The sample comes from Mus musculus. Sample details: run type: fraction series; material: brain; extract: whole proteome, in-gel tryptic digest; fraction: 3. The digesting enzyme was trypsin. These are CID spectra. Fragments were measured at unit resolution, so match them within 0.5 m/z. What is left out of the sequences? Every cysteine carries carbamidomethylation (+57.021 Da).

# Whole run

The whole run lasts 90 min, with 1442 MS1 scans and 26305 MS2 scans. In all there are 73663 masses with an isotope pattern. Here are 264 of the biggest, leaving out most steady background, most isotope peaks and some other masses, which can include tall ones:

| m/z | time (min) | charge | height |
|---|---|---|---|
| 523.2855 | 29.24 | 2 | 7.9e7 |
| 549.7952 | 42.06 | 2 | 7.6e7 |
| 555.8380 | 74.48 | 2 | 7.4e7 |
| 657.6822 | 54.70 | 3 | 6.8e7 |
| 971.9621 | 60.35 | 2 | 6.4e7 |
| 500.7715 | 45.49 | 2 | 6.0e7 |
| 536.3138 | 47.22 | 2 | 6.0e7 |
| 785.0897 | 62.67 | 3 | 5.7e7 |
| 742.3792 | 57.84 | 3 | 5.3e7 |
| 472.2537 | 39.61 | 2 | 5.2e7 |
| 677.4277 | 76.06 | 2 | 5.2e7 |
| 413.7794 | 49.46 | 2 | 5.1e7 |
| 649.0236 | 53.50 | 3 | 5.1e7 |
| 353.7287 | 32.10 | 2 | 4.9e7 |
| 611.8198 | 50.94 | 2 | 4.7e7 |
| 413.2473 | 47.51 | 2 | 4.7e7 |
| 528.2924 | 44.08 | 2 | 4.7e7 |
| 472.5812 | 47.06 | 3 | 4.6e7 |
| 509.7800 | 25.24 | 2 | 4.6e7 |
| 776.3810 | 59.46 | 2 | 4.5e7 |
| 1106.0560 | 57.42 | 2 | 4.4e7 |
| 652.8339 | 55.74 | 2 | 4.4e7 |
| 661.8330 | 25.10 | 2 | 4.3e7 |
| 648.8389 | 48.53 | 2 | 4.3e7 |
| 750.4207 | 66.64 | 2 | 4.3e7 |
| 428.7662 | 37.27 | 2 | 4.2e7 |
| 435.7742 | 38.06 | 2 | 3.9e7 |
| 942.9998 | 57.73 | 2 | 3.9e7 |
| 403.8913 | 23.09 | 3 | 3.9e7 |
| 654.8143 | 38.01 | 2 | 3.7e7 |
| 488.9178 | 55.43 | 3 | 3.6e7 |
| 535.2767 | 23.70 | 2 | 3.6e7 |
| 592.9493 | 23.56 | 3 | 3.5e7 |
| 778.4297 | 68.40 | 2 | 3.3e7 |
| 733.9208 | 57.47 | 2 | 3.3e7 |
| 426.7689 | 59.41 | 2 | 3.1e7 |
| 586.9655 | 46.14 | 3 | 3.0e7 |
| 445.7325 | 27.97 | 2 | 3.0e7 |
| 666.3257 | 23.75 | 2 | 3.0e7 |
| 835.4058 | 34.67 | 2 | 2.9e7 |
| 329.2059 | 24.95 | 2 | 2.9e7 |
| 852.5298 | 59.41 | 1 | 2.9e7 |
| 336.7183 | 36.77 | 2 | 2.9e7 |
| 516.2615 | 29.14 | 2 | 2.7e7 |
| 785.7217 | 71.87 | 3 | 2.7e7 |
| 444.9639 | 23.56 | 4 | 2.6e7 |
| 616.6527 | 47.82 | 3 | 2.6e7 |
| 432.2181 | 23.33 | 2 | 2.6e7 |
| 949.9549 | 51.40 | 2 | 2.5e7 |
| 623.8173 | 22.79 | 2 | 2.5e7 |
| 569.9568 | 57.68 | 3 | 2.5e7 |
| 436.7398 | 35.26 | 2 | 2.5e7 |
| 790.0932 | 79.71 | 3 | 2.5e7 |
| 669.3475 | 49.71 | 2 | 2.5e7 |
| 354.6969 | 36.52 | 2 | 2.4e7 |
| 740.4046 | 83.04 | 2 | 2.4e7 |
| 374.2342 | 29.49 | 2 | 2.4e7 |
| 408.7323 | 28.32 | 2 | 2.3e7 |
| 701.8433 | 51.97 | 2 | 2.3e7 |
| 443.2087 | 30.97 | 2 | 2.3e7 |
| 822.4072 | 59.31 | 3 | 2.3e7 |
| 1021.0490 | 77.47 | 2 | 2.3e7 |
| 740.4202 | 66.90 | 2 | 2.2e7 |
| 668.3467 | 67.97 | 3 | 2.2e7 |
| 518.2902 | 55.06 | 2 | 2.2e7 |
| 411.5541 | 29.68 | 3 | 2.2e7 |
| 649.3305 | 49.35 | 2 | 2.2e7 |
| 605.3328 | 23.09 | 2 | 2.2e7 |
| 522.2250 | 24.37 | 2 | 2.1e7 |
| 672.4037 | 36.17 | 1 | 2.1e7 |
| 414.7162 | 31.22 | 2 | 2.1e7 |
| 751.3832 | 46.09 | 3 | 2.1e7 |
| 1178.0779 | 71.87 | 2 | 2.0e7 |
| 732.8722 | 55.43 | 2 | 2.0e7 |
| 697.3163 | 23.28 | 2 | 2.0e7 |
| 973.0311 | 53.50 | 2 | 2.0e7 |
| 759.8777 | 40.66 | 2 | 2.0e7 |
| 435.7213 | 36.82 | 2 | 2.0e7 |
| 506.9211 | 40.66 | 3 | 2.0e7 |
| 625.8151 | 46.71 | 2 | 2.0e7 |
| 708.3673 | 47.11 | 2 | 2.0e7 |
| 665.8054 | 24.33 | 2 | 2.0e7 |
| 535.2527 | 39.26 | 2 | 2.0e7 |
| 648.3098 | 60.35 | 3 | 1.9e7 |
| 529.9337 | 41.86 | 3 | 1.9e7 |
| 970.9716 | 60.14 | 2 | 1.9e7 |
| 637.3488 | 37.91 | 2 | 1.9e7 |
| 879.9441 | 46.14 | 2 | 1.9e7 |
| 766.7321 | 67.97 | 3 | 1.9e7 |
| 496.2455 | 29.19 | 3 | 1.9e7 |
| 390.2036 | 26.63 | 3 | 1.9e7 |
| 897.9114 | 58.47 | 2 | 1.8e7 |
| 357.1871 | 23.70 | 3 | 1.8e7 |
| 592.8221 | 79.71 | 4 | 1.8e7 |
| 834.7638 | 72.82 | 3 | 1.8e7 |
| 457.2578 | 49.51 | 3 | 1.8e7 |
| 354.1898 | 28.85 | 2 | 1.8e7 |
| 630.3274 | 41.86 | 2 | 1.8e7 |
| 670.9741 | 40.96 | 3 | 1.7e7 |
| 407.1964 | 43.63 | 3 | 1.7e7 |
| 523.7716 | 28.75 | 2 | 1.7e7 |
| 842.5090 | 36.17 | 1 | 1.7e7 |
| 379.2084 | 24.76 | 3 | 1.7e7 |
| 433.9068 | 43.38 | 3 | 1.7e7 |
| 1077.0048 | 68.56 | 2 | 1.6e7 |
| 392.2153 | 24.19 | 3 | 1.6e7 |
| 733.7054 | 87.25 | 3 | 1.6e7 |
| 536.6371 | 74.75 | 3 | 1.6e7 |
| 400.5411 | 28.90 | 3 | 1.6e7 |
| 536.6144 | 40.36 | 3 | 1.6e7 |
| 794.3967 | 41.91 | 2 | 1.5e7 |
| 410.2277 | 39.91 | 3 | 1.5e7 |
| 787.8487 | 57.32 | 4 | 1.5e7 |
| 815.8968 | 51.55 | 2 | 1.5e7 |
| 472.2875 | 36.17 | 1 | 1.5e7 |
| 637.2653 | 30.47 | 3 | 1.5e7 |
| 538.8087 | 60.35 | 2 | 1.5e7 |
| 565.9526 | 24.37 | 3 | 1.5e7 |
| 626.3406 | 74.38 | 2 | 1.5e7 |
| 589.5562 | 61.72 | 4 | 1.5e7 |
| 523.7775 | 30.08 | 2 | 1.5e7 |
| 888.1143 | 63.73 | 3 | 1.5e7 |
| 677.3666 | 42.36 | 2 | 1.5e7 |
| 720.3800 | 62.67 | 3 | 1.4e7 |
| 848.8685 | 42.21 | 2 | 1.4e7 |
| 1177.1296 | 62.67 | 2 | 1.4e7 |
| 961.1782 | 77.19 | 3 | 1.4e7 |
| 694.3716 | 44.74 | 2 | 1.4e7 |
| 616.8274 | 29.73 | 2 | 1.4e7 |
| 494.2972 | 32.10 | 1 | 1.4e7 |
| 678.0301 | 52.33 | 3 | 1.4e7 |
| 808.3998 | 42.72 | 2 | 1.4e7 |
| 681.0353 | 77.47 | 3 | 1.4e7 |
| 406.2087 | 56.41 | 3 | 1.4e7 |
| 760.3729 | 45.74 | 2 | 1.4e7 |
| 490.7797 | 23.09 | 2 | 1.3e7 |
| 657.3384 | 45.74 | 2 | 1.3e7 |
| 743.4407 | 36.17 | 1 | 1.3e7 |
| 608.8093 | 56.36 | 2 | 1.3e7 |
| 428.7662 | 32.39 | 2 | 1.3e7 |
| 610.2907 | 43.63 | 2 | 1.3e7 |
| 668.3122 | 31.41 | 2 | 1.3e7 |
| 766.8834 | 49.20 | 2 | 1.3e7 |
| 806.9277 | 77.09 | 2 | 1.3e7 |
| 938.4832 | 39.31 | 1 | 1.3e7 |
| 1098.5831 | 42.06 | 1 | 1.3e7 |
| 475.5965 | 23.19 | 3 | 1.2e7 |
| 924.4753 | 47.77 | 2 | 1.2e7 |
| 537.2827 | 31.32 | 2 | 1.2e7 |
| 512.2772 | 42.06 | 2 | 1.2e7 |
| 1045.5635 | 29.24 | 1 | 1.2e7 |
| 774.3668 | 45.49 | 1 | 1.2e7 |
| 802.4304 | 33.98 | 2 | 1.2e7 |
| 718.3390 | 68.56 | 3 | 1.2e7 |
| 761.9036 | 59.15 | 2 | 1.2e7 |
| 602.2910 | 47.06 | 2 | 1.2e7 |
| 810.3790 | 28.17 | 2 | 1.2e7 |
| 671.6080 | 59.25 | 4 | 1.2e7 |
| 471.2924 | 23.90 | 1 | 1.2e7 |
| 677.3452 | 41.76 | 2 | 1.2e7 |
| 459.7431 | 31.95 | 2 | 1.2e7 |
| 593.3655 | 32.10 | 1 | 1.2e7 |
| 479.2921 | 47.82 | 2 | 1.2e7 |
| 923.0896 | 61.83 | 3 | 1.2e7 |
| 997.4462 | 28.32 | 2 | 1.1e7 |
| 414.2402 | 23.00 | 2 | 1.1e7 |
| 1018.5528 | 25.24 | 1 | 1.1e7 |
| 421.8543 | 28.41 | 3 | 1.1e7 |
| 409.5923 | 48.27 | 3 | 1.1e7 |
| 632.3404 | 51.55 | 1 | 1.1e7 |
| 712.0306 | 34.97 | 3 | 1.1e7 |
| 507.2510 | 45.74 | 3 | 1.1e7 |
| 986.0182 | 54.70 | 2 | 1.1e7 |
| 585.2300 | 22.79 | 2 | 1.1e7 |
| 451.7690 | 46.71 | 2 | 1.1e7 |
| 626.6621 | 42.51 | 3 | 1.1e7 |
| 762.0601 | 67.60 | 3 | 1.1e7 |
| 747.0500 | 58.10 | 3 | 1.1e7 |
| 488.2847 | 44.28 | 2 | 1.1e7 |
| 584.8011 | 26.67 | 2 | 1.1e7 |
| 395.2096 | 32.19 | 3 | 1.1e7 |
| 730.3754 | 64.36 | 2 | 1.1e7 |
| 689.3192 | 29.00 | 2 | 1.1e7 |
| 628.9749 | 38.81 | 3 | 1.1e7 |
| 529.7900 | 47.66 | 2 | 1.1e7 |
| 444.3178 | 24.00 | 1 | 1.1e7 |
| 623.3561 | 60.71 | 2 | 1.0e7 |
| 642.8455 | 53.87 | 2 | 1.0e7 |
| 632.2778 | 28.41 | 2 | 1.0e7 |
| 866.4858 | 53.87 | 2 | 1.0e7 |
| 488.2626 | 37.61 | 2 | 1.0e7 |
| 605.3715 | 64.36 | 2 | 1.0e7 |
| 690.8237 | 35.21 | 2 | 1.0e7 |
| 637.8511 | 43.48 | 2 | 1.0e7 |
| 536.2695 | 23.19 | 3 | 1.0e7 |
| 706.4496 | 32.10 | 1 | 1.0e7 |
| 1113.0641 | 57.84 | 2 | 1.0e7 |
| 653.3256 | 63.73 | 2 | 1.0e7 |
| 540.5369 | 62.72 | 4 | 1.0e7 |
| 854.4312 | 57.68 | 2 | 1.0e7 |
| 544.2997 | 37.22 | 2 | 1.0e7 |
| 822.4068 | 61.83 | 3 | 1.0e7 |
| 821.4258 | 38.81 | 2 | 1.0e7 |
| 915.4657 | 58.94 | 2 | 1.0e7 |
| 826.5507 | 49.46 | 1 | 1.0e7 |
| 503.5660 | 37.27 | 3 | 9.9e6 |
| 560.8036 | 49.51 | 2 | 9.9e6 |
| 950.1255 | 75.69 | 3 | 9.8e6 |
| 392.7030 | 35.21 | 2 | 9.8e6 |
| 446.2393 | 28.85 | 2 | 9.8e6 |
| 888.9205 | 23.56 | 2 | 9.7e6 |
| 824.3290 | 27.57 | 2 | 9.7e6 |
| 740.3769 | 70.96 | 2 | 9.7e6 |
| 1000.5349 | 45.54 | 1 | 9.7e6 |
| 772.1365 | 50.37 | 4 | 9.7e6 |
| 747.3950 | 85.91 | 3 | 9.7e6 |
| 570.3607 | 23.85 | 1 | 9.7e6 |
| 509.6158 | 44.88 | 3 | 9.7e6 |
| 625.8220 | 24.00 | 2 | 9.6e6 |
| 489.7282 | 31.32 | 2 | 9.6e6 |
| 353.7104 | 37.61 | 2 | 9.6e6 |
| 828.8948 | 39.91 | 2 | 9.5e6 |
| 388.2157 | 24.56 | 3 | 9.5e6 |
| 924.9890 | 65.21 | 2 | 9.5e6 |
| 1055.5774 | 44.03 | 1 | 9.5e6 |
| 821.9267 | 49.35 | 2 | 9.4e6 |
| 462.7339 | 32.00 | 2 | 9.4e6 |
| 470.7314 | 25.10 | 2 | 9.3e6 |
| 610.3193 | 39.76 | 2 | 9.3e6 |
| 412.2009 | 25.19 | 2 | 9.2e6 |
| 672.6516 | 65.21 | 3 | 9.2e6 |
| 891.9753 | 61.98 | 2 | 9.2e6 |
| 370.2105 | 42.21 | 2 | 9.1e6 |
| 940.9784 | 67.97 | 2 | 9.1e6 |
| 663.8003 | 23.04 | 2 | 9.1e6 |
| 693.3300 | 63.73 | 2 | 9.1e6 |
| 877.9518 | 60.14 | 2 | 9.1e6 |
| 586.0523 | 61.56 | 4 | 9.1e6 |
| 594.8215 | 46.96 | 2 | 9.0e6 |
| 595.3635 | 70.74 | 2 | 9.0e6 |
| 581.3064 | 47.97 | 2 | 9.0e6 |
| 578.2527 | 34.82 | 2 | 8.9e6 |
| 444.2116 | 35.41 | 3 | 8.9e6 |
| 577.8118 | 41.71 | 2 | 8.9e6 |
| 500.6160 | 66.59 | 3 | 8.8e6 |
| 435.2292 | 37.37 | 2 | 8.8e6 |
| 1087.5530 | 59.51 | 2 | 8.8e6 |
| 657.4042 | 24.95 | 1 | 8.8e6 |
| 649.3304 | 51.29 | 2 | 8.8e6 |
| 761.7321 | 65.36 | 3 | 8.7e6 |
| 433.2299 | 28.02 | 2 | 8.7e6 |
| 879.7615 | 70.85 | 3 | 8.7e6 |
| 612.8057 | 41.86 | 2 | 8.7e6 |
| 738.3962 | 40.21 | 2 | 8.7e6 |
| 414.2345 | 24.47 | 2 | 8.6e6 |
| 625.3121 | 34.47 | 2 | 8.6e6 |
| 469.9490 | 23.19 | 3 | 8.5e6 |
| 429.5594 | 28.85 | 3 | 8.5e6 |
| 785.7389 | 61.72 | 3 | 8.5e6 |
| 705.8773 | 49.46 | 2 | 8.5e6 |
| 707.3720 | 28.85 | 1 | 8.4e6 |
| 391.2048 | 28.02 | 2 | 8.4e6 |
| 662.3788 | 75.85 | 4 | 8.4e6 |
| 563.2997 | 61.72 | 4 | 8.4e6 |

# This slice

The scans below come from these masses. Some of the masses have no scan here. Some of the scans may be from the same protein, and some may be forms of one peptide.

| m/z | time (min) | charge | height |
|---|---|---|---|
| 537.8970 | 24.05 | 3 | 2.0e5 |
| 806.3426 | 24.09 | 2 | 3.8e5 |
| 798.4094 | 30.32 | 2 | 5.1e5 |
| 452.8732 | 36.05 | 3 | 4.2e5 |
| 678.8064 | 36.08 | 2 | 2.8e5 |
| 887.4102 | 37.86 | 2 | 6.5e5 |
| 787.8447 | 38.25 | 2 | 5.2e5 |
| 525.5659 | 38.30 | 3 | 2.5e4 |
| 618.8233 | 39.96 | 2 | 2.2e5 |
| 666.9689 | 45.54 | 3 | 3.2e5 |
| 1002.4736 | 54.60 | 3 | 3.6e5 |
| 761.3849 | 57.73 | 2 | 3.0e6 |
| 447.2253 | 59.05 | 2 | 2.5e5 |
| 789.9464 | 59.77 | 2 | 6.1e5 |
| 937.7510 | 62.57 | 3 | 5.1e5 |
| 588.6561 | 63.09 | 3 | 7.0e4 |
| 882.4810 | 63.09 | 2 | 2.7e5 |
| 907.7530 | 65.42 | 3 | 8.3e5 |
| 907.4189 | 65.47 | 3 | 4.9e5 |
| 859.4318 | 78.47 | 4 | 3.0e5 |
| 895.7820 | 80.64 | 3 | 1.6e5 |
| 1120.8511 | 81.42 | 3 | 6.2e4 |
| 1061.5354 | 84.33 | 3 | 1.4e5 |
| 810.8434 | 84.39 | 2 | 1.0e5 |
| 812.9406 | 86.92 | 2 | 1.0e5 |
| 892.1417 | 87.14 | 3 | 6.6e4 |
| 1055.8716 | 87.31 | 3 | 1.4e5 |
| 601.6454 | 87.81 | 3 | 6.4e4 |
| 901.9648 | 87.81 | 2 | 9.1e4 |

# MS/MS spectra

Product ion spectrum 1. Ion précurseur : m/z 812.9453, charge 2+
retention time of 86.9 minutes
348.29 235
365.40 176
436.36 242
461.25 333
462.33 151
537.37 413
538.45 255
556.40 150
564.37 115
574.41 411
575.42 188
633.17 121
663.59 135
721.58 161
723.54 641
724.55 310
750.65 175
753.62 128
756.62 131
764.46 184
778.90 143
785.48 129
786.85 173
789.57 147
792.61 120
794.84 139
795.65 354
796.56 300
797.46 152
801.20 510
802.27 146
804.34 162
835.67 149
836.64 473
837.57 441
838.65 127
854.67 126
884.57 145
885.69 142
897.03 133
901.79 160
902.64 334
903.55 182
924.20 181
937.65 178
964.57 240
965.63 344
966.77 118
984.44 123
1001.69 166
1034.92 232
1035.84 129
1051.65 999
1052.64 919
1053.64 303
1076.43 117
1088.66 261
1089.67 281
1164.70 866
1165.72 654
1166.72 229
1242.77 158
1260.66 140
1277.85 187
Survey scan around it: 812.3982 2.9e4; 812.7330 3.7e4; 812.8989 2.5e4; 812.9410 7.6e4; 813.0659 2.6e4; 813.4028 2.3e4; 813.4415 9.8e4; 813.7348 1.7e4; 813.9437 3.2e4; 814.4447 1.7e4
Peak annotations: 1051.65 -> y(9) | 1164.70 -> y(10) | 1165.72 -> y(10) iso1 | 723.54 -> y(6) | 836.64 -> y(7) | 537.37 -> y(5) | 574.41 -> b(5) | 902.64 -> b(8) | 461.25 -> b(4) | 724.55 -> y(6) iso1 | 1088.66 -> b(9) | 436.36 -> y(4) | 964.57 -> y(8) | 348.29 -> b(3) or y(3)-NH3 | 575.42 -> b(5) iso1 | 1277.85 -> y(11) | 903.55 -> b(8) iso1 | 365.40 -> y(3) | 1242.77 -> b(11)-H2O | 556.40 -> b(5)-H2O | 789.57 -> b(7) | 884.57 -> b(8)-H2O | 1260.66 -> b(11)
Sequence: SPYILSQLWTAAFK
Confidence: near certain

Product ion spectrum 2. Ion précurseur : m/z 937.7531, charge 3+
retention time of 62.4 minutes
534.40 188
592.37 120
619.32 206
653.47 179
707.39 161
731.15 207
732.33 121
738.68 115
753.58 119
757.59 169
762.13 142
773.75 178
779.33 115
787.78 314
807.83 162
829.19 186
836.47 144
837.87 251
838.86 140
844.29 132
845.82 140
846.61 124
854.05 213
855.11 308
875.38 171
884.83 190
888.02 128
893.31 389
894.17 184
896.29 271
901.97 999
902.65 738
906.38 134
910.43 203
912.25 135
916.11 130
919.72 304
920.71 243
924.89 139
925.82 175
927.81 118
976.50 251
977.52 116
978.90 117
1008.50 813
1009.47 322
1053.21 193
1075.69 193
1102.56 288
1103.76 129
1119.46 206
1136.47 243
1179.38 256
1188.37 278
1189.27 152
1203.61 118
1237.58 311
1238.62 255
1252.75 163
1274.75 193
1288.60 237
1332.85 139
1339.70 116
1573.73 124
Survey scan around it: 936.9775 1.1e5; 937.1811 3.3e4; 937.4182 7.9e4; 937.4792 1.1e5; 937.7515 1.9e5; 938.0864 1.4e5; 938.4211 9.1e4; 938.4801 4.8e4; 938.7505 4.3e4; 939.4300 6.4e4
Peak annotations: 901.97 -> b(15)^2+ | 1008.50 -> y(9) | 893.31 -> y(8) | 1009.47 -> y(9) iso1 | 787.78 -> b(13)^2+ | 1237.58 -> y(11) | 855.11 -> y(15)^2+ | 1102.56 -> b(9) | 1188.37 -> b(21)^2+ | 1238.62 -> y(11) iso1 | 837.87 -> b(14)^2+ | 1136.47 -> y(10) | 1288.60 -> b(10) | 731.15 -> b(12)^2+ | 619.32 -> y(11)^2+ | 1119.46 -> y(10)-NH3 | 894.17 -> y(8) iso1 | 875.38 -> y(8)-H2O | 1252.75 -> b(22)^2+ | 707.39 -> y(6) | 836.47 -> y(7) | 762.13 -> y(14)^2+ | 1332.85 -> b(23)^2+ | 1573.73 -> b(13) | 592.37 -> y(5)
Sequence: VVNNDHFLYWGDITQN(+0.98)GEDGVECK via the M+1 peak
Confidence: very likely

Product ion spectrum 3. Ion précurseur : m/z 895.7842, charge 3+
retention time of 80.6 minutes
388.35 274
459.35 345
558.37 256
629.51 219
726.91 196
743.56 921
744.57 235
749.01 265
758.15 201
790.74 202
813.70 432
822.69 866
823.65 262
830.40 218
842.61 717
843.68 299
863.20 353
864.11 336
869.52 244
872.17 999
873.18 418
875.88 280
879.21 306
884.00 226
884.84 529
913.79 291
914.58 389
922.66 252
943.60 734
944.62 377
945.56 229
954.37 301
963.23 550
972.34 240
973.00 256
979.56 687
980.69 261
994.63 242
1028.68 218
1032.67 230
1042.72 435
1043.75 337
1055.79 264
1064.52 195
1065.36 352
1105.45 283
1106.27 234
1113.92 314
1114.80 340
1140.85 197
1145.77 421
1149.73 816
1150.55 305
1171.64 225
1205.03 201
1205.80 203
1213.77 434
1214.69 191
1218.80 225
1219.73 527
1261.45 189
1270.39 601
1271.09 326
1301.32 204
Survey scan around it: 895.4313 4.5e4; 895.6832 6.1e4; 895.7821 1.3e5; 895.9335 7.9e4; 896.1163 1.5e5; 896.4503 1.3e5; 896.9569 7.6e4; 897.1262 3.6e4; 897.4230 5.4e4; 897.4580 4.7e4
Peak annotations: 872.17 -> b(15)^2+ | 743.56 -> y(8) | 822.69 -> b(14)^2+ | 1149.73 -> b(21)^2+ | 943.60 -> y(10) | 842.61 -> y(9) | 1270.39 -> b(24)^2+ | 1042.72 -> y(11) | 1213.77 -> b(23)^2+ | 944.62 -> y(10) iso1 | 459.35 -> y(5) | 1043.75 -> y(11) iso1 | 1113.92 -> b(20)^2+ | 843.68 -> y(9) iso1 | 388.35 -> y(4) | 749.01 -> b(13)-H2O^2+ | 1055.79 -> b(19)-H2O^2+ | 558.37 -> y(6) | 922.66 -> b(16)^2+ | 972.34 -> b(17)^2+ | 744.57 -> y(8) iso1 | 1171.64 -> y(12) | 629.51 -> y(7) | 1205.80 -> y(23)^2+ | 758.15 -> b(13)^2+ | 1140.85 -> b(21)-H2O^2+ | 1064.52 -> b(19)^2+
Sequence: QFDQDHNINLASMEVTVNAVAGALK
Confidence: near certain

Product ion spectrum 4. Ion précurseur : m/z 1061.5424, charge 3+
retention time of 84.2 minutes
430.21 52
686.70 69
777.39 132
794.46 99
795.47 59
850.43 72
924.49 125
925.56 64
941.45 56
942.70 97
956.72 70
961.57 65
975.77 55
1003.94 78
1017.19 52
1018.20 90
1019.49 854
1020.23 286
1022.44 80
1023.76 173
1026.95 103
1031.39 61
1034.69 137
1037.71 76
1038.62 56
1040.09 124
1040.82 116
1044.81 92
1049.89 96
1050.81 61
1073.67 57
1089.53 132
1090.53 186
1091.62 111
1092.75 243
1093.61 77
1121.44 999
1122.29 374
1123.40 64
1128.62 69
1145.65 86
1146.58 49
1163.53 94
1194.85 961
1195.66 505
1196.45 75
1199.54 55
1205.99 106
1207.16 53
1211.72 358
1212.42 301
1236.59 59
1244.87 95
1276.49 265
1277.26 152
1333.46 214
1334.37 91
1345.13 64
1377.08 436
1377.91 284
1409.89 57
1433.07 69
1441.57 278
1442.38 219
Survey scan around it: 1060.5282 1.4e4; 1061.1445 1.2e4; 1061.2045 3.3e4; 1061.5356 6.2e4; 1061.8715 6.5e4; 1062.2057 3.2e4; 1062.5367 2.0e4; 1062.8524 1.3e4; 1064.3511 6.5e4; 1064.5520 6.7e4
Peak annotations: 1121.44 -> y(20)^2+ | 1194.85 -> y(21)^2+ | 1019.49 -> y(18)^2+ | 1377.08 -> y(24)^2+ | 1441.57 -> y(25)^2+ | 1276.49 -> y(22)^2+ | 1092.75 -> y(19)^2+ | 1333.46 -> y(23)^2+ | 777.39 -> b(6)-NH3 | 924.49 -> y(8)-H2O or b(7)-NH3 | 794.46 -> b(6) | 942.70 -> y(8) | 1145.65 -> b(9) | 956.72 -> b(16)^2+ | 795.47 -> b(6) iso1 | 941.45 -> b(7) | 1199.54 -> y(10) | 430.21 -> b(3) | 1146.58 -> b(9) iso1
Sequence: NWESNYFGM(+15.99)PLQDLVTAEKPIPLFVEK via the M+1 peak
Confidence: likely
Competing matches: NWESNYFGM(+15.99)PLQ(+0.98)DLVTAEKPIPLFVEK [long shot]

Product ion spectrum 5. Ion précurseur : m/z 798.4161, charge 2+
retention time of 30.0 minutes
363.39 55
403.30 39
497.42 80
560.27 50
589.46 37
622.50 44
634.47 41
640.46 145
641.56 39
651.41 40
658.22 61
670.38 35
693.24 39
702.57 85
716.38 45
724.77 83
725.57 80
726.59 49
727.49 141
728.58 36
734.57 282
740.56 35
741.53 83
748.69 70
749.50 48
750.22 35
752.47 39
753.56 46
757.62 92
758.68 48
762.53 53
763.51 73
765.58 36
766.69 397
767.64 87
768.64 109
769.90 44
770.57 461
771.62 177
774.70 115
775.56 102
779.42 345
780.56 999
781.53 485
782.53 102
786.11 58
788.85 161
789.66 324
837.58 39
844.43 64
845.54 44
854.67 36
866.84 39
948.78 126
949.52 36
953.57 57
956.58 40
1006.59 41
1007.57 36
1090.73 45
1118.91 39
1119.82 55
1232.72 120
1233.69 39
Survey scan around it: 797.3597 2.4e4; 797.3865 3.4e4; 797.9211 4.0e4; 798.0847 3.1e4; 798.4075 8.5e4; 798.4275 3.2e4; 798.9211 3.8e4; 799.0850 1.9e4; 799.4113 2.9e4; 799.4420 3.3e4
Peak annotations: 788.85 -> precursor-H2O^2+ | 1232.72 -> b(10) | 741.53 -> b(6) | 724.77 -> b(12)^2+ | 953.57 -> y(8) | 1090.73 -> y(9) | 1006.59 -> b(8) | 1233.69 -> b(10) iso1 | 589.46 -> y(5)
Sequence: VYQNHVQHLISEK via the M+1 peak
Confidence: likely

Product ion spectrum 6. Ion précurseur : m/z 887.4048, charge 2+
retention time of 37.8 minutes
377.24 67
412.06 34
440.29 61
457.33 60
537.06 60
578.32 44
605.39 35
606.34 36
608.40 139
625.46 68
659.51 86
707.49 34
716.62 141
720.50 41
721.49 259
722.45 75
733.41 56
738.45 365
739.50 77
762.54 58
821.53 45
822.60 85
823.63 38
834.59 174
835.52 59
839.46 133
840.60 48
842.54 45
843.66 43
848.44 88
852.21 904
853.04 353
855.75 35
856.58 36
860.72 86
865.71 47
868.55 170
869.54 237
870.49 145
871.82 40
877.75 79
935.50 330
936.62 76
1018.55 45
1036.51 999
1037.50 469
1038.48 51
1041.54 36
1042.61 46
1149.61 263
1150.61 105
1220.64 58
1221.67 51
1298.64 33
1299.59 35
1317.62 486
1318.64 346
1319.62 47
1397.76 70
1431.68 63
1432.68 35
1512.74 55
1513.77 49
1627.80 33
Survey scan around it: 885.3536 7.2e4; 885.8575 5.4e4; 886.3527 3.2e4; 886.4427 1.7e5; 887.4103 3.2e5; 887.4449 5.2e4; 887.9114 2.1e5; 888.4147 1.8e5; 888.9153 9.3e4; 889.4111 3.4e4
Peak annotations: 1036.51 -> y(9) | 1317.62 -> y(12) | 1037.50 -> y(9) iso1 | 738.45 -> b(8) | 1318.64 -> y(12) iso1 | 935.50 -> y(8) | 1149.61 -> y(10) | 721.49 -> b(8)-NH3 | 716.62 -> y(13)^2+ | 608.40 -> b(7)-NH3 | 839.46 -> b(9) | 1150.61 -> y(10) iso1 | 848.44 -> y(7) | 659.51 -> y(12)^2+ | 822.60 -> b(9)-NH3 | 739.50 -> b(8) iso1 | 936.62 -> y(8) iso1 | 722.45 -> b(8)-NH3 iso1 | 1397.76 -> b(14) | 625.46 -> b(7) | 377.24 -> y(3) | 1431.68 -> y(13) | 440.29 -> b(5)-NH3 | 457.33 -> b(5) | 1220.64 -> y(11) | 733.41 -> y(6) | 1512.74 -> b(15) | 1221.67 -> y(11) iso1 | 1513.77 -> b(15) iso1 | 840.60 -> b(9) iso1 | 1018.55 -> y(9)-H2O | 720.50 -> b(8)-H2O | 823.63 -> b(9)-NH3 iso1 | 1041.54 -> b(11) | 605.39 -> y(5) | 1432.68 -> y(13) iso1 | 1299.59 -> y(12)-H2O | 1298.64 -> b(13) | 1627.80 -> b(16)
Sequence: GGIDNPAITSDQEVDDK
Confidence: very likely

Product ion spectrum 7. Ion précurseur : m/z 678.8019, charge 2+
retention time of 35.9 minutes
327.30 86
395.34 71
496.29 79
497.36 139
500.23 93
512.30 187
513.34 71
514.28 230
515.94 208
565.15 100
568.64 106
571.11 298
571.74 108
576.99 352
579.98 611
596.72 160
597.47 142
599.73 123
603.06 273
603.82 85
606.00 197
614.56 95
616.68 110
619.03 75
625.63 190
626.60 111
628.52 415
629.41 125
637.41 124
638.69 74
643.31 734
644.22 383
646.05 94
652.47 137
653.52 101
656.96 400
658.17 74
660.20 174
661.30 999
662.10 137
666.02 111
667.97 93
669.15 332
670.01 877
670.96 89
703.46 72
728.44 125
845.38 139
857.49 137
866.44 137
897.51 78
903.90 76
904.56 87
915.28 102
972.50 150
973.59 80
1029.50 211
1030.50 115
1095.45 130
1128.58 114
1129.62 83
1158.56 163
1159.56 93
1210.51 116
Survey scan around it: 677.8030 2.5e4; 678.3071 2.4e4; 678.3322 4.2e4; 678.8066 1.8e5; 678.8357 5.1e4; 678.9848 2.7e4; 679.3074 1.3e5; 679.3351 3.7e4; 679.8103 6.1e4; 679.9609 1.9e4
Peak annotations: 670.01 -> precursor-H2O^2+ | 579.98 -> y(9)^2+ | 628.52 -> y(10)^2+ | 606.00 -> b(10)^2+ | 512.30 -> y(4) | 1158.56 -> y(9) | 972.50 -> y(8) | 845.38 -> b(7) | 857.49 -> y(7) | 1095.45 -> b(9) | 728.44 -> y(6) | 1210.51 -> b(10) | 1159.56 -> y(9) iso1 | 500.23 -> b(4) | 973.59 -> y(8) iso1 | 513.34 -> y(4) iso1
Sequence: TPWDETDHIDK
Confidence: very likely

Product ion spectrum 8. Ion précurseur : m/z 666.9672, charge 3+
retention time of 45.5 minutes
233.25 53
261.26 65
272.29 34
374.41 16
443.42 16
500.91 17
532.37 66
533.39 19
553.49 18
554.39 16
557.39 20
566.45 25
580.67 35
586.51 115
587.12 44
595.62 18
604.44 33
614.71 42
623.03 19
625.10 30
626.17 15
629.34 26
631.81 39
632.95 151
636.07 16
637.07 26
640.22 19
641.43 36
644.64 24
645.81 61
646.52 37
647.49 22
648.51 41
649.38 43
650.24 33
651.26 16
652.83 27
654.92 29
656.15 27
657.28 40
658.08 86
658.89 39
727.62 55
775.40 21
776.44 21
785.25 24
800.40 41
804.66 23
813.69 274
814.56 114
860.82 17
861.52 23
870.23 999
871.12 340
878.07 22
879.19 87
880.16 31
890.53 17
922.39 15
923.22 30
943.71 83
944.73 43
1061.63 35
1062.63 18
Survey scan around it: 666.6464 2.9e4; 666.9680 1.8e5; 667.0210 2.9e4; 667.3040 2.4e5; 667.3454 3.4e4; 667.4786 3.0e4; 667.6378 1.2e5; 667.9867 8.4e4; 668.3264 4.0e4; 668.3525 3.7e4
Peak annotations: 870.23 -> y(16)^2+ or b(16)^2+ | 813.69 -> y(15)^2+ | 943.71 -> y(17)^2+ | 261.26 -> b(2) | 645.81 -> y(12)^2+ | 233.25 -> a(2)
Sequence: IFLGDYGSHSSEDDESIK
Confidence: near certain

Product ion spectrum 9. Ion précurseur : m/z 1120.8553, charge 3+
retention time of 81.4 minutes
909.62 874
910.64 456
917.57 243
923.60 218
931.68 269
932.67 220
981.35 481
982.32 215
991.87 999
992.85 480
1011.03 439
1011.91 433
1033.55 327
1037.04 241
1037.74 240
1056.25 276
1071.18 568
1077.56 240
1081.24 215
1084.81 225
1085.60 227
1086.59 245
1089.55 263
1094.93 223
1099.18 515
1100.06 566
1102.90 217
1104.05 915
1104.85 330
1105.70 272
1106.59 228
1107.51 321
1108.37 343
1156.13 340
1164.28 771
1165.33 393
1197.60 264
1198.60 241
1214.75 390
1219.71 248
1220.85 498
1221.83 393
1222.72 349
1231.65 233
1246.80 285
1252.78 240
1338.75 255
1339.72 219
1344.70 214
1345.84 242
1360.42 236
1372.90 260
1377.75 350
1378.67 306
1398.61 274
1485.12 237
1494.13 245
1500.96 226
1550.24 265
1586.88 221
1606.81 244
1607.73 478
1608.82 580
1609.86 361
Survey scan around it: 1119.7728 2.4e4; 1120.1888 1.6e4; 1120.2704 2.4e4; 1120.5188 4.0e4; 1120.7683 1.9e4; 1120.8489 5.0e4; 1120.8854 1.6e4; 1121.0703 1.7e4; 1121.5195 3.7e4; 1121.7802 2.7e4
Peak annotations: 991.87 -> y(17)^2+ | 909.62 -> y(8) | 1164.28 -> y(20)^2+ | 910.64 -> y(8) iso1 | 1377.75 -> b(11) | 1378.67 -> b(11) iso1 | 1197.60 -> y(10) | 1494.13 -> y(25)^2+ | 917.57 -> b(7) | 1198.60 -> y(10) iso1 | 1586.88 -> y(13) | 1344.70 -> y(11)
Sequence: FPQQDWDDTPFPQGIELFCQPGGWHLSR via the M+2 peak
Confidence: likely
Competing matches: FPQQDWDDTPFPQ(+0.98)GIELFCQPGGWHLSR via the M+1 peak [long shot]; FPQQ(+0.98)DWDDTPFPQGIELFCQPGGWHLSR via the M+1 peak [long shot]

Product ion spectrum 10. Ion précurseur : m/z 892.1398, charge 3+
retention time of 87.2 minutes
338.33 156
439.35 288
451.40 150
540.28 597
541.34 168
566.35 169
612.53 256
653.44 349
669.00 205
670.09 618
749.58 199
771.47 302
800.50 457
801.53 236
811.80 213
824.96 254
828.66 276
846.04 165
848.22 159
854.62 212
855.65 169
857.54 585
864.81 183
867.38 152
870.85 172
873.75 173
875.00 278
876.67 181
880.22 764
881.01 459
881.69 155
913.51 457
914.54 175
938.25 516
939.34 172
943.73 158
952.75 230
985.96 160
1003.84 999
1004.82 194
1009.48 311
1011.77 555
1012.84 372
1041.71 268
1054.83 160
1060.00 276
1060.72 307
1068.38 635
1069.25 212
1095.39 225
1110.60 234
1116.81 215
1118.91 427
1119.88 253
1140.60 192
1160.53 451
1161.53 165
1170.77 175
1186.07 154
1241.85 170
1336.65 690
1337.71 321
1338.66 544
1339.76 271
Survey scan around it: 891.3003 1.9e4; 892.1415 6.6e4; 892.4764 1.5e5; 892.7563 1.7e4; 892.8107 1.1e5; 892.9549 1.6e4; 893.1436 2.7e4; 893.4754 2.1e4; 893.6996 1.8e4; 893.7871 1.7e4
Peak annotations: 1336.65 -> b(14) | 1068.38 -> b(22)^2+ | 670.09 -> y(12)^2+ | 540.28 -> y(4) | 1011.77 -> b(21)^2+ | 1338.66 -> y(12) | 938.25 -> b(20)^2+ | 913.51 -> y(7) | 800.50 -> y(6) | 1118.91 -> b(23)^2+ | 653.44 -> y(5) | 1337.71 -> b(14) iso1 | 1009.48 -> y(19)^2+ | 771.47 -> b(8) | 439.35 -> y(3) | 828.66 -> b(9) | 1339.76 -> y(12) iso1 | 1041.71 -> y(9) | 612.53 -> b(13)^2+ | 801.53 -> y(6) iso1 | 1110.60 -> b(12) | 952.75 -> y(18)^2+ | 669.00 -> b(14)^2+ | 1170.77 -> y(10) | 914.54 -> y(7) iso1 | 1241.85 -> y(11) or b(25)-H2O^2+ | 541.34 -> y(4) iso1 | 846.04 -> b(18)^2+ | 943.73 -> y(18)-H2O^2+ | 338.33 -> y(2) | 881.69 -> b(19)^2+ | 867.38 -> b(10)-H2O
Sequence: EEATGGLLGGPQLLPAEGALFLTTYR
Confidence: near certain

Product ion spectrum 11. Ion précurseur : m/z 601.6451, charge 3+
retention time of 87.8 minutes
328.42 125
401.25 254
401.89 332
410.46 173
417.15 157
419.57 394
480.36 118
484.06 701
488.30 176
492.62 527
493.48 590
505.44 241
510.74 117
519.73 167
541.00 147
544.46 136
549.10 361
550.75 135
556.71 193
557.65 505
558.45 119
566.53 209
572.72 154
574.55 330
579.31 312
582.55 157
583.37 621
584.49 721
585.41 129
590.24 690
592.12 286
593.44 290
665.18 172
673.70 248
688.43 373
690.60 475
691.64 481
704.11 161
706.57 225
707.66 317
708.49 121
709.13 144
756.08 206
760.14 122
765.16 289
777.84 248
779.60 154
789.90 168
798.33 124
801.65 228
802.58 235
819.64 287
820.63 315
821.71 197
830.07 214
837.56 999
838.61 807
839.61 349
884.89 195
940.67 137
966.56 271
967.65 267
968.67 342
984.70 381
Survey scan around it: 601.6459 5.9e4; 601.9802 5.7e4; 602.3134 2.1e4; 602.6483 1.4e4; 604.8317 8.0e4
Peak annotations: 837.56 -> y(7) | 484.06 -> b(8)^2+ | 557.65 -> b(9)^2+ | 690.60 -> y(6) | 419.57 -> y(7)^2+ | 984.70 -> y(8) | 819.64 -> b(7) | 966.56 -> b(8) | 673.70 -> y(11)^2+ | 706.57 -> b(6) | 488.30 -> y(4) | 410.46 -> b(7)^2+ or y(7)-H2O^2+
Sequence: QTEVFTLFFSDVLEK
Confidence: very likely

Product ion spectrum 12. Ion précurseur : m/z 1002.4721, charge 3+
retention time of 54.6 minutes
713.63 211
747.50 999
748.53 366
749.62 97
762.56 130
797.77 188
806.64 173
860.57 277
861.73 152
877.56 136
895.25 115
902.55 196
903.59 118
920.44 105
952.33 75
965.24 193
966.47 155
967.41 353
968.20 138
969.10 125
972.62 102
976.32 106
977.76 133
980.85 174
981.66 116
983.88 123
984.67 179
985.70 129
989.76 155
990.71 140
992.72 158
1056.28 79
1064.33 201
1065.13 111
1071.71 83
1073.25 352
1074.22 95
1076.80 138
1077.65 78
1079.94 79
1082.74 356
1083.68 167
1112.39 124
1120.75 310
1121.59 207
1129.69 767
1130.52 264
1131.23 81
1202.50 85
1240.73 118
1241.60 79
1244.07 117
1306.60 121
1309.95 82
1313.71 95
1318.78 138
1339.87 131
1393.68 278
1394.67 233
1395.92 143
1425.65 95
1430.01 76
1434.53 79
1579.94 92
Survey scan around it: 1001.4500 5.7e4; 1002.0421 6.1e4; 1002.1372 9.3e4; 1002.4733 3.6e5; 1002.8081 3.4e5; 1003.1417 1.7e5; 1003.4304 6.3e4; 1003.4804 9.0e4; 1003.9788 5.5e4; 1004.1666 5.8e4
Peak annotations: 747.50 -> y(7) | 1129.69 -> b(20)^2+ | 748.53 -> y(7) iso1 | 1073.25 -> b(19)^2+ | 1120.75 -> b(20)-H2O^2+ | 1393.68 -> y(13) | 860.57 -> y(8) | 1394.67 -> y(13) iso1 | 713.63 -> b(12)^2+ | 965.24 -> b(17)^2+ | 806.64 -> b(14)^2+ | 989.76 -> y(9) | 861.73 -> y(8) iso1 | 1306.60 -> y(12) | 972.62 -> y(9)-NH3 | 1425.65 -> b(12) | 1313.71 -> b(24)-H2O^2+ | 1579.94 -> y(15) | 1430.01 -> b(26)^2+
Sequence: VNRPGWNEEDDISVSDDSELPTSTTLK via the M+1 peak
Confidence: long shot
Competing matches: VNRPGWN(+0.98)EEDDISVSDDSELPTSTTLK [long shot]; VN(+0.98)RPGWNEEDDISVSDDSELPTSTTLK [long shot]

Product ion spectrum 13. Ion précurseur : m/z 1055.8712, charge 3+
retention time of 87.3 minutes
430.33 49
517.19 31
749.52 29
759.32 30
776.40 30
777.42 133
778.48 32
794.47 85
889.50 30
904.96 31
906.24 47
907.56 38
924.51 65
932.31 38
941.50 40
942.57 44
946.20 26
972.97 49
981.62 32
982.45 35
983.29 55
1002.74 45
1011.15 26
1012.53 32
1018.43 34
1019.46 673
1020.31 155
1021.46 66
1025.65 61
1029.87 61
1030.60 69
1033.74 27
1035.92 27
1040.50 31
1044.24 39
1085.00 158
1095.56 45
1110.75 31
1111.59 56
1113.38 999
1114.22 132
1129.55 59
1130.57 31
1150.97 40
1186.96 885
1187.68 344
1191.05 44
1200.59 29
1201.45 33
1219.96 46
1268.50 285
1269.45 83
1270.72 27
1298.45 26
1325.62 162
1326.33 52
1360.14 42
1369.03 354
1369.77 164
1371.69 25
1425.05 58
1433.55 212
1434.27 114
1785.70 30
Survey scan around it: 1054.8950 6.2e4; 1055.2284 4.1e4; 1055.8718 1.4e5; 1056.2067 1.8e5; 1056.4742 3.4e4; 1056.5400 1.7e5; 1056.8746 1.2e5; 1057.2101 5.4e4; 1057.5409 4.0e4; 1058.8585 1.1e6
Peak annotations: 1113.38 -> y(20)^2+ | 1186.96 -> y(21)^2+ | 1019.46 -> y(18)^2+ | 1369.03 -> y(24)^2+ | 1268.50 -> y(22)^2+ | 1433.55 -> y(25)^2+ | 1325.62 -> y(23)^2+ | 1085.00 -> y(19)^2+ | 777.42 -> b(6)-NH3 | 794.47 -> b(6) | 1129.55 -> b(9) | 430.33 -> b(3) | 942.57 -> y(8) | 941.50 -> b(7) | 778.48 -> b(6)-NH3 iso1 | 1130.57 -> b(9) iso1 | 517.19 -> b(4) | 776.40 -> b(6)-H2O | 1270.72 -> y(11) | 1371.69 -> y(12)
Sequence: NWESNYFGMPLQDLVTAEKPIPLFVEK
Confidence: very likely

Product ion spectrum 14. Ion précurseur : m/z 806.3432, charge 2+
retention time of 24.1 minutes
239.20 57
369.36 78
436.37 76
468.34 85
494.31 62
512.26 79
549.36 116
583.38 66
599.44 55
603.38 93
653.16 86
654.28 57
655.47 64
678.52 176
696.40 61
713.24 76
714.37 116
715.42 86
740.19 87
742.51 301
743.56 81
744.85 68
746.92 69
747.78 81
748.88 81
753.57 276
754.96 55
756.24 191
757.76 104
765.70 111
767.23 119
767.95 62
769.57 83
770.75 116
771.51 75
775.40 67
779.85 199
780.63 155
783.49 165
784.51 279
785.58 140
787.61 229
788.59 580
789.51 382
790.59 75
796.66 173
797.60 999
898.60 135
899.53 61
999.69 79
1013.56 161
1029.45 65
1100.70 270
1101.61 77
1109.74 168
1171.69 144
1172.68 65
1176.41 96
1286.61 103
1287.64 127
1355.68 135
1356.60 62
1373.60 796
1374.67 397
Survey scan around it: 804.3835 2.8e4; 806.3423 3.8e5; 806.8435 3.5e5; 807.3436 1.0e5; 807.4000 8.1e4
Peak annotations: 797.60 -> precursor-H2O^2+ | 1373.60 -> y(13) | 1374.67 -> y(13) iso1 | 1100.70 -> y(10) | 756.24 -> y(14)^2+ | 678.52 -> y(13)-H2O^2+ | 783.49 -> y(7) | 1013.56 -> y(9) | 1171.69 -> y(11) | 1355.68 -> y(13)-H2O | 898.60 -> y(8) | 714.37 -> b(7) | 1286.61 -> y(12) | 1176.41 -> b(11) | 512.26 -> b(5) | 1101.61 -> y(10) iso1 | 436.37 -> y(4) | 746.92 -> y(14)-H2O^2+ | 583.38 -> y(5) | 1029.45 -> b(10) | 1172.68 -> y(11) iso1 | 494.31 -> b(5)-H2O | 696.40 -> b(7)-H2O | 899.53 -> y(8) iso1 | 239.20 -> b(2) | 599.44 -> b(6)
Sequence: THSDASDDEAFTTSK
Confidence: near certain

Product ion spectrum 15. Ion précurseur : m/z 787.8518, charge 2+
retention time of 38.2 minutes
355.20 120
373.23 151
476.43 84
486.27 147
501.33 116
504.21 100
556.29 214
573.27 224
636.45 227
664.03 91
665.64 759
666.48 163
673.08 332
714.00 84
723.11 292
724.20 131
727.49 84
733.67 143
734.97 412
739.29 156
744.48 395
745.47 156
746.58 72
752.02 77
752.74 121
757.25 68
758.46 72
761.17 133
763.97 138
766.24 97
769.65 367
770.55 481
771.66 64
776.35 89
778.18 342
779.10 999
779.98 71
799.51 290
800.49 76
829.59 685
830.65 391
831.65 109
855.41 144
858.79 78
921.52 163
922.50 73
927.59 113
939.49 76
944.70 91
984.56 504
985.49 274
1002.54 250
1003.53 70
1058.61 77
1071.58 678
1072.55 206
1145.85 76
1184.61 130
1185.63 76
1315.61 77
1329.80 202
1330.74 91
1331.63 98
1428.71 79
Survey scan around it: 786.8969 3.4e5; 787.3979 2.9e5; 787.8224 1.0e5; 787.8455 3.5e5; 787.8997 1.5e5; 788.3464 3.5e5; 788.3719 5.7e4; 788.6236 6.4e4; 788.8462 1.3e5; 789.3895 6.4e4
Peak annotations: 779.10 -> precursor-H2O^2+ | 1071.58 -> y(9) | 984.56 -> y(8) | 673.08 -> y(11)^2+ | 799.51 -> y(6) | 985.49 -> y(8) iso1 | 636.45 -> y(5) | 573.27 -> b(5)-H2O | 1072.55 -> y(9) iso1 | 921.52 -> b(8)-H2O | 373.23 -> b(3)-H2O | 486.27 -> b(4)-H2O | 1184.61 -> y(10) | 927.59 -> y(7) | 504.21 -> b(4) | 776.35 -> b(7) | 476.43 -> y(4) | 1315.61 -> b(11) | 800.49 -> y(6) iso1 | 1185.63 -> y(10) iso1 | 939.49 -> b(8) | 758.46 -> b(7)-H2O
Sequence: ETCLSGQYCTDIK
Confidence: very likely

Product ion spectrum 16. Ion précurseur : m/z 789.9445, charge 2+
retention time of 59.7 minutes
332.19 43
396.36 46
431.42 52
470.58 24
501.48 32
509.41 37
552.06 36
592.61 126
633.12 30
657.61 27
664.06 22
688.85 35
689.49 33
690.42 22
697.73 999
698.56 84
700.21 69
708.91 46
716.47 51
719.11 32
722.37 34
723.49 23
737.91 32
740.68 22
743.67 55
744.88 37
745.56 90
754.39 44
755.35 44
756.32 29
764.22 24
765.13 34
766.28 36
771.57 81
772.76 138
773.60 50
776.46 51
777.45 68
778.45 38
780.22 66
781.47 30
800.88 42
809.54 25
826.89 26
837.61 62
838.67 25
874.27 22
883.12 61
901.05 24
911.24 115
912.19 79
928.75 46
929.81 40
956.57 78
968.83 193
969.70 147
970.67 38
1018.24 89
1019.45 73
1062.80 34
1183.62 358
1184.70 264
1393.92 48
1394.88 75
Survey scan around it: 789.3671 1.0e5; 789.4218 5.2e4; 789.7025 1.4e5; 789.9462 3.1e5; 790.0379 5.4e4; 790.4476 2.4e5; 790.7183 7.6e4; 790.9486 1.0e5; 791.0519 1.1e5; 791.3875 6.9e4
Peak annotations: none made
Sequence: no reliable match

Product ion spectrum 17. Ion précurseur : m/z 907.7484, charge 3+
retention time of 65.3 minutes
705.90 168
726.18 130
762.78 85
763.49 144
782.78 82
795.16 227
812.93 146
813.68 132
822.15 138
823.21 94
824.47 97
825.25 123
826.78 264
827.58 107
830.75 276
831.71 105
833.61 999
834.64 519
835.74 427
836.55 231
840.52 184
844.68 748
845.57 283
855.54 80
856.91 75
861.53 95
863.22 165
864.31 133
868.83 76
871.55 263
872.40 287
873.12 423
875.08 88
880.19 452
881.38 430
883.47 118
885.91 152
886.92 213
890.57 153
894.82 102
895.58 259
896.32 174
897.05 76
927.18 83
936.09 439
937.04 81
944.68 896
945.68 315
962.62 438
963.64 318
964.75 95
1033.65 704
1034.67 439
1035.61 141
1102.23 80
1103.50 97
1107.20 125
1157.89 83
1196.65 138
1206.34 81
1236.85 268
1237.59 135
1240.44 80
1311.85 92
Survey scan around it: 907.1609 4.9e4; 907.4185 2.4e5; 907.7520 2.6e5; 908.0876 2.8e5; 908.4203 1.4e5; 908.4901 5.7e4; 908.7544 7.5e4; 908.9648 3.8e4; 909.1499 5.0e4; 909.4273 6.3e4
Peak annotations: 833.61 -> y(7) | 844.68 -> b(15)^2+ | 1033.65 -> y(9) | 834.64 -> y(7) iso1 | 880.19 -> b(16)^2+ | 936.09 -> b(17)-H2O^2+ | 1034.67 -> y(9) iso1 | 962.62 -> y(8) | 963.64 -> y(8) iso1 | 705.90 -> b(13)^2+ | 763.49 -> b(14)^2+ | 1196.65 -> y(10) | 1311.85 -> y(11) or y(23)^2+ | 868.83 -> y(23)-H2O^3+
Sequence: VPLAHPEDM(+15.99)DSSDN(+0.98)YAEPLDTIFK
Confidence: likely
Competing matches: VPLAHPEDM(+15.99)DSSDNYAEPLDTIFK via the M+1 peak [long shot]

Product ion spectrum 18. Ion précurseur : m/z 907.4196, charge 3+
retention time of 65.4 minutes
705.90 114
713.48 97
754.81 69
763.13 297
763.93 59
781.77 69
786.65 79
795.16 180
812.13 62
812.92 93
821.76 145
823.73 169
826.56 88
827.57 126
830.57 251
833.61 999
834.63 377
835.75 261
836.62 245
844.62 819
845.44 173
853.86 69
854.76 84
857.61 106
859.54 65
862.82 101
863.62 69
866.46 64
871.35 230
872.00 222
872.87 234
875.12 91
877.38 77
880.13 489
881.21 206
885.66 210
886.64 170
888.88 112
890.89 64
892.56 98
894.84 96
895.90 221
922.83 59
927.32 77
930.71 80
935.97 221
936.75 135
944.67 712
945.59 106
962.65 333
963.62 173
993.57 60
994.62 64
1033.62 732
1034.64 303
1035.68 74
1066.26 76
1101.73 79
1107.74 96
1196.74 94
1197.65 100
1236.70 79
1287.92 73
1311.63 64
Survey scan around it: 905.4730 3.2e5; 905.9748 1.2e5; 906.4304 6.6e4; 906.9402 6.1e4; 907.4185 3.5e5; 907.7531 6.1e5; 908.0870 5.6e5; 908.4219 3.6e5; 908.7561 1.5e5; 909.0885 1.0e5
Peak annotations: 833.61 -> y(7) | 844.62 -> b(15)^2+ | 1033.62 -> y(9) | 944.67 -> b(17)^2+ | 880.13 -> b(16)^2+ | 834.63 -> y(7) iso1 | 962.65 -> y(8) | 1034.64 -> y(9) iso1 | 763.13 -> b(14)^2+ | 963.62 -> y(8) iso1 | 705.90 -> b(13)^2+ | 713.48 -> y(12)^2+ | 1196.74 -> y(10) | 1287.92 -> b(23)^2+ | 859.54 -> b(8)
Sequence: VPLAHPEDM(+15.99)DSSDNYAEPLDTIFK
Confidence: very likely

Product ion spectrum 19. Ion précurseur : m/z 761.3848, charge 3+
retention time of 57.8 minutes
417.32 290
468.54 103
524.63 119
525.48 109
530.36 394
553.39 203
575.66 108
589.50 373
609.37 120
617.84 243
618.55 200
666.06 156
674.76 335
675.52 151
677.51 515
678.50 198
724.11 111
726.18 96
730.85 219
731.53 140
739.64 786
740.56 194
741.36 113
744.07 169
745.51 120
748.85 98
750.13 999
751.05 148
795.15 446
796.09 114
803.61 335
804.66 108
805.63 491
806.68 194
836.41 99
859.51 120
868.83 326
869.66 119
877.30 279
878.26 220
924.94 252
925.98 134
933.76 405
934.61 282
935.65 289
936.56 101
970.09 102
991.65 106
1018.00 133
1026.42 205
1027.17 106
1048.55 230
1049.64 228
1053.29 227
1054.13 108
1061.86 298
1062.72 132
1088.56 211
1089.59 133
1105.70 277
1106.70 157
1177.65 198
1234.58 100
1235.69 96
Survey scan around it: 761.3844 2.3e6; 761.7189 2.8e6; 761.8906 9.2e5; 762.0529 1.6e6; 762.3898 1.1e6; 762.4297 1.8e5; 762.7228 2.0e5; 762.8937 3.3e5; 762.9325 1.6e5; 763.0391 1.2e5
Peak annotations: 933.76 -> y(8) | 589.50 -> b(10)^2+ | 935.65 -> b(17)^2+ | 934.61 -> y(8) iso1 | 1105.70 -> y(10) | 1048.55 -> y(9) | 553.39 -> y(10)^2+ | 1177.65 -> b(10) | 1106.70 -> y(10) iso1 | 731.53 -> y(13)^2+ | 859.51 -> y(7)-NH3
Sequence: HVALTLWDQLGDGTPQHHQ(+0.98)K
Confidence: long shot
Competing matches: HVALTLWDQLGDGTPQ(+0.98)HHQK [long shot]

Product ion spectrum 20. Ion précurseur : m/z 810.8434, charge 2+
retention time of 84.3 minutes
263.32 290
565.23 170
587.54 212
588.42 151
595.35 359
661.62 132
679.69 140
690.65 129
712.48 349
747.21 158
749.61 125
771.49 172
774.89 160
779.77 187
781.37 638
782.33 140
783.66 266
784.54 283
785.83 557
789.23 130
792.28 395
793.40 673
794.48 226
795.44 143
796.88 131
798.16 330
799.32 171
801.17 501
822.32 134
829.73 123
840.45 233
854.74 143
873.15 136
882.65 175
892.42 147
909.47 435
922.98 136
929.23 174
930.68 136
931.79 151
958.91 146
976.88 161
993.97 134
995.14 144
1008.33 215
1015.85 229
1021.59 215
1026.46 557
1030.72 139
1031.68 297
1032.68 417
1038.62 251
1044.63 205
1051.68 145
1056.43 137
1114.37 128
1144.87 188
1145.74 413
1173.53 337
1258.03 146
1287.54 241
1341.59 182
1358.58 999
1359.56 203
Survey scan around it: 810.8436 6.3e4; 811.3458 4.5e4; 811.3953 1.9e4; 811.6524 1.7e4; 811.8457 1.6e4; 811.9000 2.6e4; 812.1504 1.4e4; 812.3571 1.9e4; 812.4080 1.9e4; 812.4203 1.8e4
Peak annotations: 1358.58 -> b(11) | 781.37 -> y(6) | 1026.46 -> b(8) | 909.47 -> y(7) | 595.35 -> y(5) | 712.48 -> b(6) | 1173.53 -> b(9) | 263.32 -> y(2) | 1038.62 -> y(8) | 1287.54 -> b(10) | 840.45 -> b(7) | 1359.56 -> b(11) iso1 | 1341.59 -> b(11)-NH3 | 565.23 -> b(5)-H2O | 892.42 -> y(7)-NH3 | 782.33 -> y(6) iso1 | 822.32 -> b(7)-H2O
Sequence: SCSTFEQWFNAPF
Confidence: near certain

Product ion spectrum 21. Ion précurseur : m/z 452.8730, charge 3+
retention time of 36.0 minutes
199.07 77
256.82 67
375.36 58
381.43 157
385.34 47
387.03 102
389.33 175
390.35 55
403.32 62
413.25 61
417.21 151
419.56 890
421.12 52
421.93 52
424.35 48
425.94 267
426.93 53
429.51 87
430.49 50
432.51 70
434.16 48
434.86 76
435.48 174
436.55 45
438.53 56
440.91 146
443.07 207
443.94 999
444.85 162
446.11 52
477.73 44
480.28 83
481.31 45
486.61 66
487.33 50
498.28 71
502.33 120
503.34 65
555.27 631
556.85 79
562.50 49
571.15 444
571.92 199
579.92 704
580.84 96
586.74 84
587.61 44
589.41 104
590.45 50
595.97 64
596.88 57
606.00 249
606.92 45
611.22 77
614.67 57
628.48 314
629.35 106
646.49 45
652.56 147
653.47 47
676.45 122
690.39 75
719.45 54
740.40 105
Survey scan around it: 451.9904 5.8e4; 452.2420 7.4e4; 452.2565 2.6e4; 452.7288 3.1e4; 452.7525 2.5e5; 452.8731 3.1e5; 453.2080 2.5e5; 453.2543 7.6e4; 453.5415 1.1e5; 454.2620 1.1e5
The same neutral mass as scan 7, at another charge and at about the same time. Recurring here: scan 7's b(10)^2+, y(9)^2+ and y(10)^2+.
Peak annotations: 419.56 -> y(10)^3+ | 579.92 -> y(9)^2+ | 628.48 -> y(10)^2+ | 606.00 -> b(10)^2+ | 387.03 -> y(9)^3+ | 429.51 -> y(7)^2+ | 199.07 -> b(2) | 375.36 -> y(3) | 385.34 -> b(3)
Sequence: TPWDETDHIDK
Confidence: near certain

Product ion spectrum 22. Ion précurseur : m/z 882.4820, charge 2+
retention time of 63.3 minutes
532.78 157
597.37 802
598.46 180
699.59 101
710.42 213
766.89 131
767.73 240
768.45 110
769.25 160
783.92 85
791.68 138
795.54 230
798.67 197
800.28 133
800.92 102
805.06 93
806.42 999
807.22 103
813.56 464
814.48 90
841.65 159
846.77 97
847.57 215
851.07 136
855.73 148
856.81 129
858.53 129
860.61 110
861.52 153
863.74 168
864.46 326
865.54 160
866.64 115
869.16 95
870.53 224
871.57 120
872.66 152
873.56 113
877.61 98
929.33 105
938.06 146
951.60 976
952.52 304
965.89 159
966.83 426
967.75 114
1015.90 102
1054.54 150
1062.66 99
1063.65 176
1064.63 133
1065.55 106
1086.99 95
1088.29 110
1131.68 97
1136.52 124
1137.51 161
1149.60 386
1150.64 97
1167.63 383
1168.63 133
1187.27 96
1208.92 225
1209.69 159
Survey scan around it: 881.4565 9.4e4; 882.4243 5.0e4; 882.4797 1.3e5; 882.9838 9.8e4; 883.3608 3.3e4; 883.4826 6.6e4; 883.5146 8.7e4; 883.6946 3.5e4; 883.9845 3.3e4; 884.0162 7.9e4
Peak annotations: 951.60 -> y(9) | 597.37 -> y(5) | 813.56 -> b(7) | 1149.60 -> b(11)-H2O | 1167.63 -> b(11) | 952.52 -> y(9) iso1 | 795.54 -> b(7)-H2O | 710.42 -> y(6) | 598.46 -> y(5) iso1 | 1054.54 -> b(10) | 1064.63 -> y(10) | 1168.63 -> b(11) iso1 | 1065.55 -> y(10) iso1 | 814.48 -> b(7) iso1
Sequence: IQELESLPGSLPPDLR
Confidence: very likely

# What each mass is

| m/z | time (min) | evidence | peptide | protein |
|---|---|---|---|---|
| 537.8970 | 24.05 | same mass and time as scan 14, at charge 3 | THSDASDDEAFTTSK | Arhgap5 |
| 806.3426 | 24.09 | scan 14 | THSDASDDEAFTTSK | Arhgap5 |
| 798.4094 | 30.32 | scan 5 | VYQNHVQHLISEK via the M+1 peak (uncertain) | Arhgap5, if the peptide is right |
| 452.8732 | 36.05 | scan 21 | TPWDETDHIDK | Arhgap5 |
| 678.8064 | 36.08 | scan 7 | TPWDETDHIDK | Arhgap5 |
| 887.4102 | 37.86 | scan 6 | GGIDNPAITSDQEVDDK | Arhgap5 |
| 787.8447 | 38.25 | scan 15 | ETCLSGQYCTDIK | Arhgap5 |
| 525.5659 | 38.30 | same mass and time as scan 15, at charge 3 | ETCLSGQYCTDIK | Arhgap5 |
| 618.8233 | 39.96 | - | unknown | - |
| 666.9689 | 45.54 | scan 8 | IFLGDYGSHSSEDDESIK | Abca5 |
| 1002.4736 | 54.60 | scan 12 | VNRPGWNEEDDISVSDDSELPTSTTLK via the M+1 peak (modification uncertain) | Sbf2 |
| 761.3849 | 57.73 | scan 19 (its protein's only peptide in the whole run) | HVALTLWDQLGDGTPQHHQ(+0.98)K (only a guess) | Dop1a, if the peptide is right (rests on one peptide) |
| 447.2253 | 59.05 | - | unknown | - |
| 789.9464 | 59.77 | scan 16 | unknown | - |
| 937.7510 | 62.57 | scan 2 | VVNNDHFLYWGDITQN(+0.98)GEDGVECK via the M+1 peak | Arhgap5 |
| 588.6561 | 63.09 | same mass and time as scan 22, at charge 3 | IQELESLPGSLPPDLR | Smarca2 |
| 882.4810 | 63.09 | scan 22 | IQELESLPGSLPPDLR | Smarca2 |
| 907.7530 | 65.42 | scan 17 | VPLAHPEDM(+15.99)DSSDN(+0.98)YAEPLDTIFK (uncertain) | a variant or close relative of Arhgap5, if the peptide is right |
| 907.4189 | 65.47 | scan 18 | VPLAHPEDM(+15.99)DSSDNYAEPLDTIFK | a variant or close relative of Arhgap5 |
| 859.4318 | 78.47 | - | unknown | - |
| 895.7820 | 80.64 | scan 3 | QFDQDHNINLASMEVTVNAVAGALK | Arhgap5 |
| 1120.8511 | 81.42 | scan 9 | FPQQDWDDTPFPQGIELFCQPGGWHLSR via the M+2 peak (uncertain) | Sbf2 |
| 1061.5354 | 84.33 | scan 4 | NWESNYFGM(+15.99)PLQDLVTAEKPIPLFVEK via the M+1 peak (uncertain) | Arhgap5 |
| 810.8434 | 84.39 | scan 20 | SCSTFEQWFNAPF | Smarca2 (or a close relative) |
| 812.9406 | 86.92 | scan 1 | SPYILSQLWTAAFK | Arhgap5 |
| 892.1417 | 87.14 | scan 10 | EEATGGLLGGPQLLPAEGALFLTTYR | Sbf2 |
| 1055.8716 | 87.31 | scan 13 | NWESNYFGMPLQDLVTAEKPIPLFVEK | Arhgap5 |
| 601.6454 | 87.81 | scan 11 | QTEVFTLFFSDVLEK | Arhgap5 |
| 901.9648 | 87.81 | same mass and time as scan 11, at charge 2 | QTEVFTLFFSDVLEK | Arhgap5 |

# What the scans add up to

- Scans 1, 2, 3, 4, 6, 7, 11, 13, 14, 15, 18 and 21: 10 peptides of Rho GTPase-activating protein 5 (Arhgap5, P97393) or of its close relatives. Scans 5 and 17 may belong here too.
- Scans 9, 10 and 12: 3 peptides of Myotubularin-related protein 13 (Sbf2, E9PXF8). These scans cover residues 32-59, 897-922 and 1071-1097 of its 1872 residues.
- Scans 20 and 22: 2 peptides of SWI/SNF-related matrix-associated actin-dependent regulator of chromatin subfamily A member 2 (Smarca2, Q6DIC0). These scans cover residues 363-378 and 910-922 of its 1577 residues. 1 of the peptides could also come from a close relative.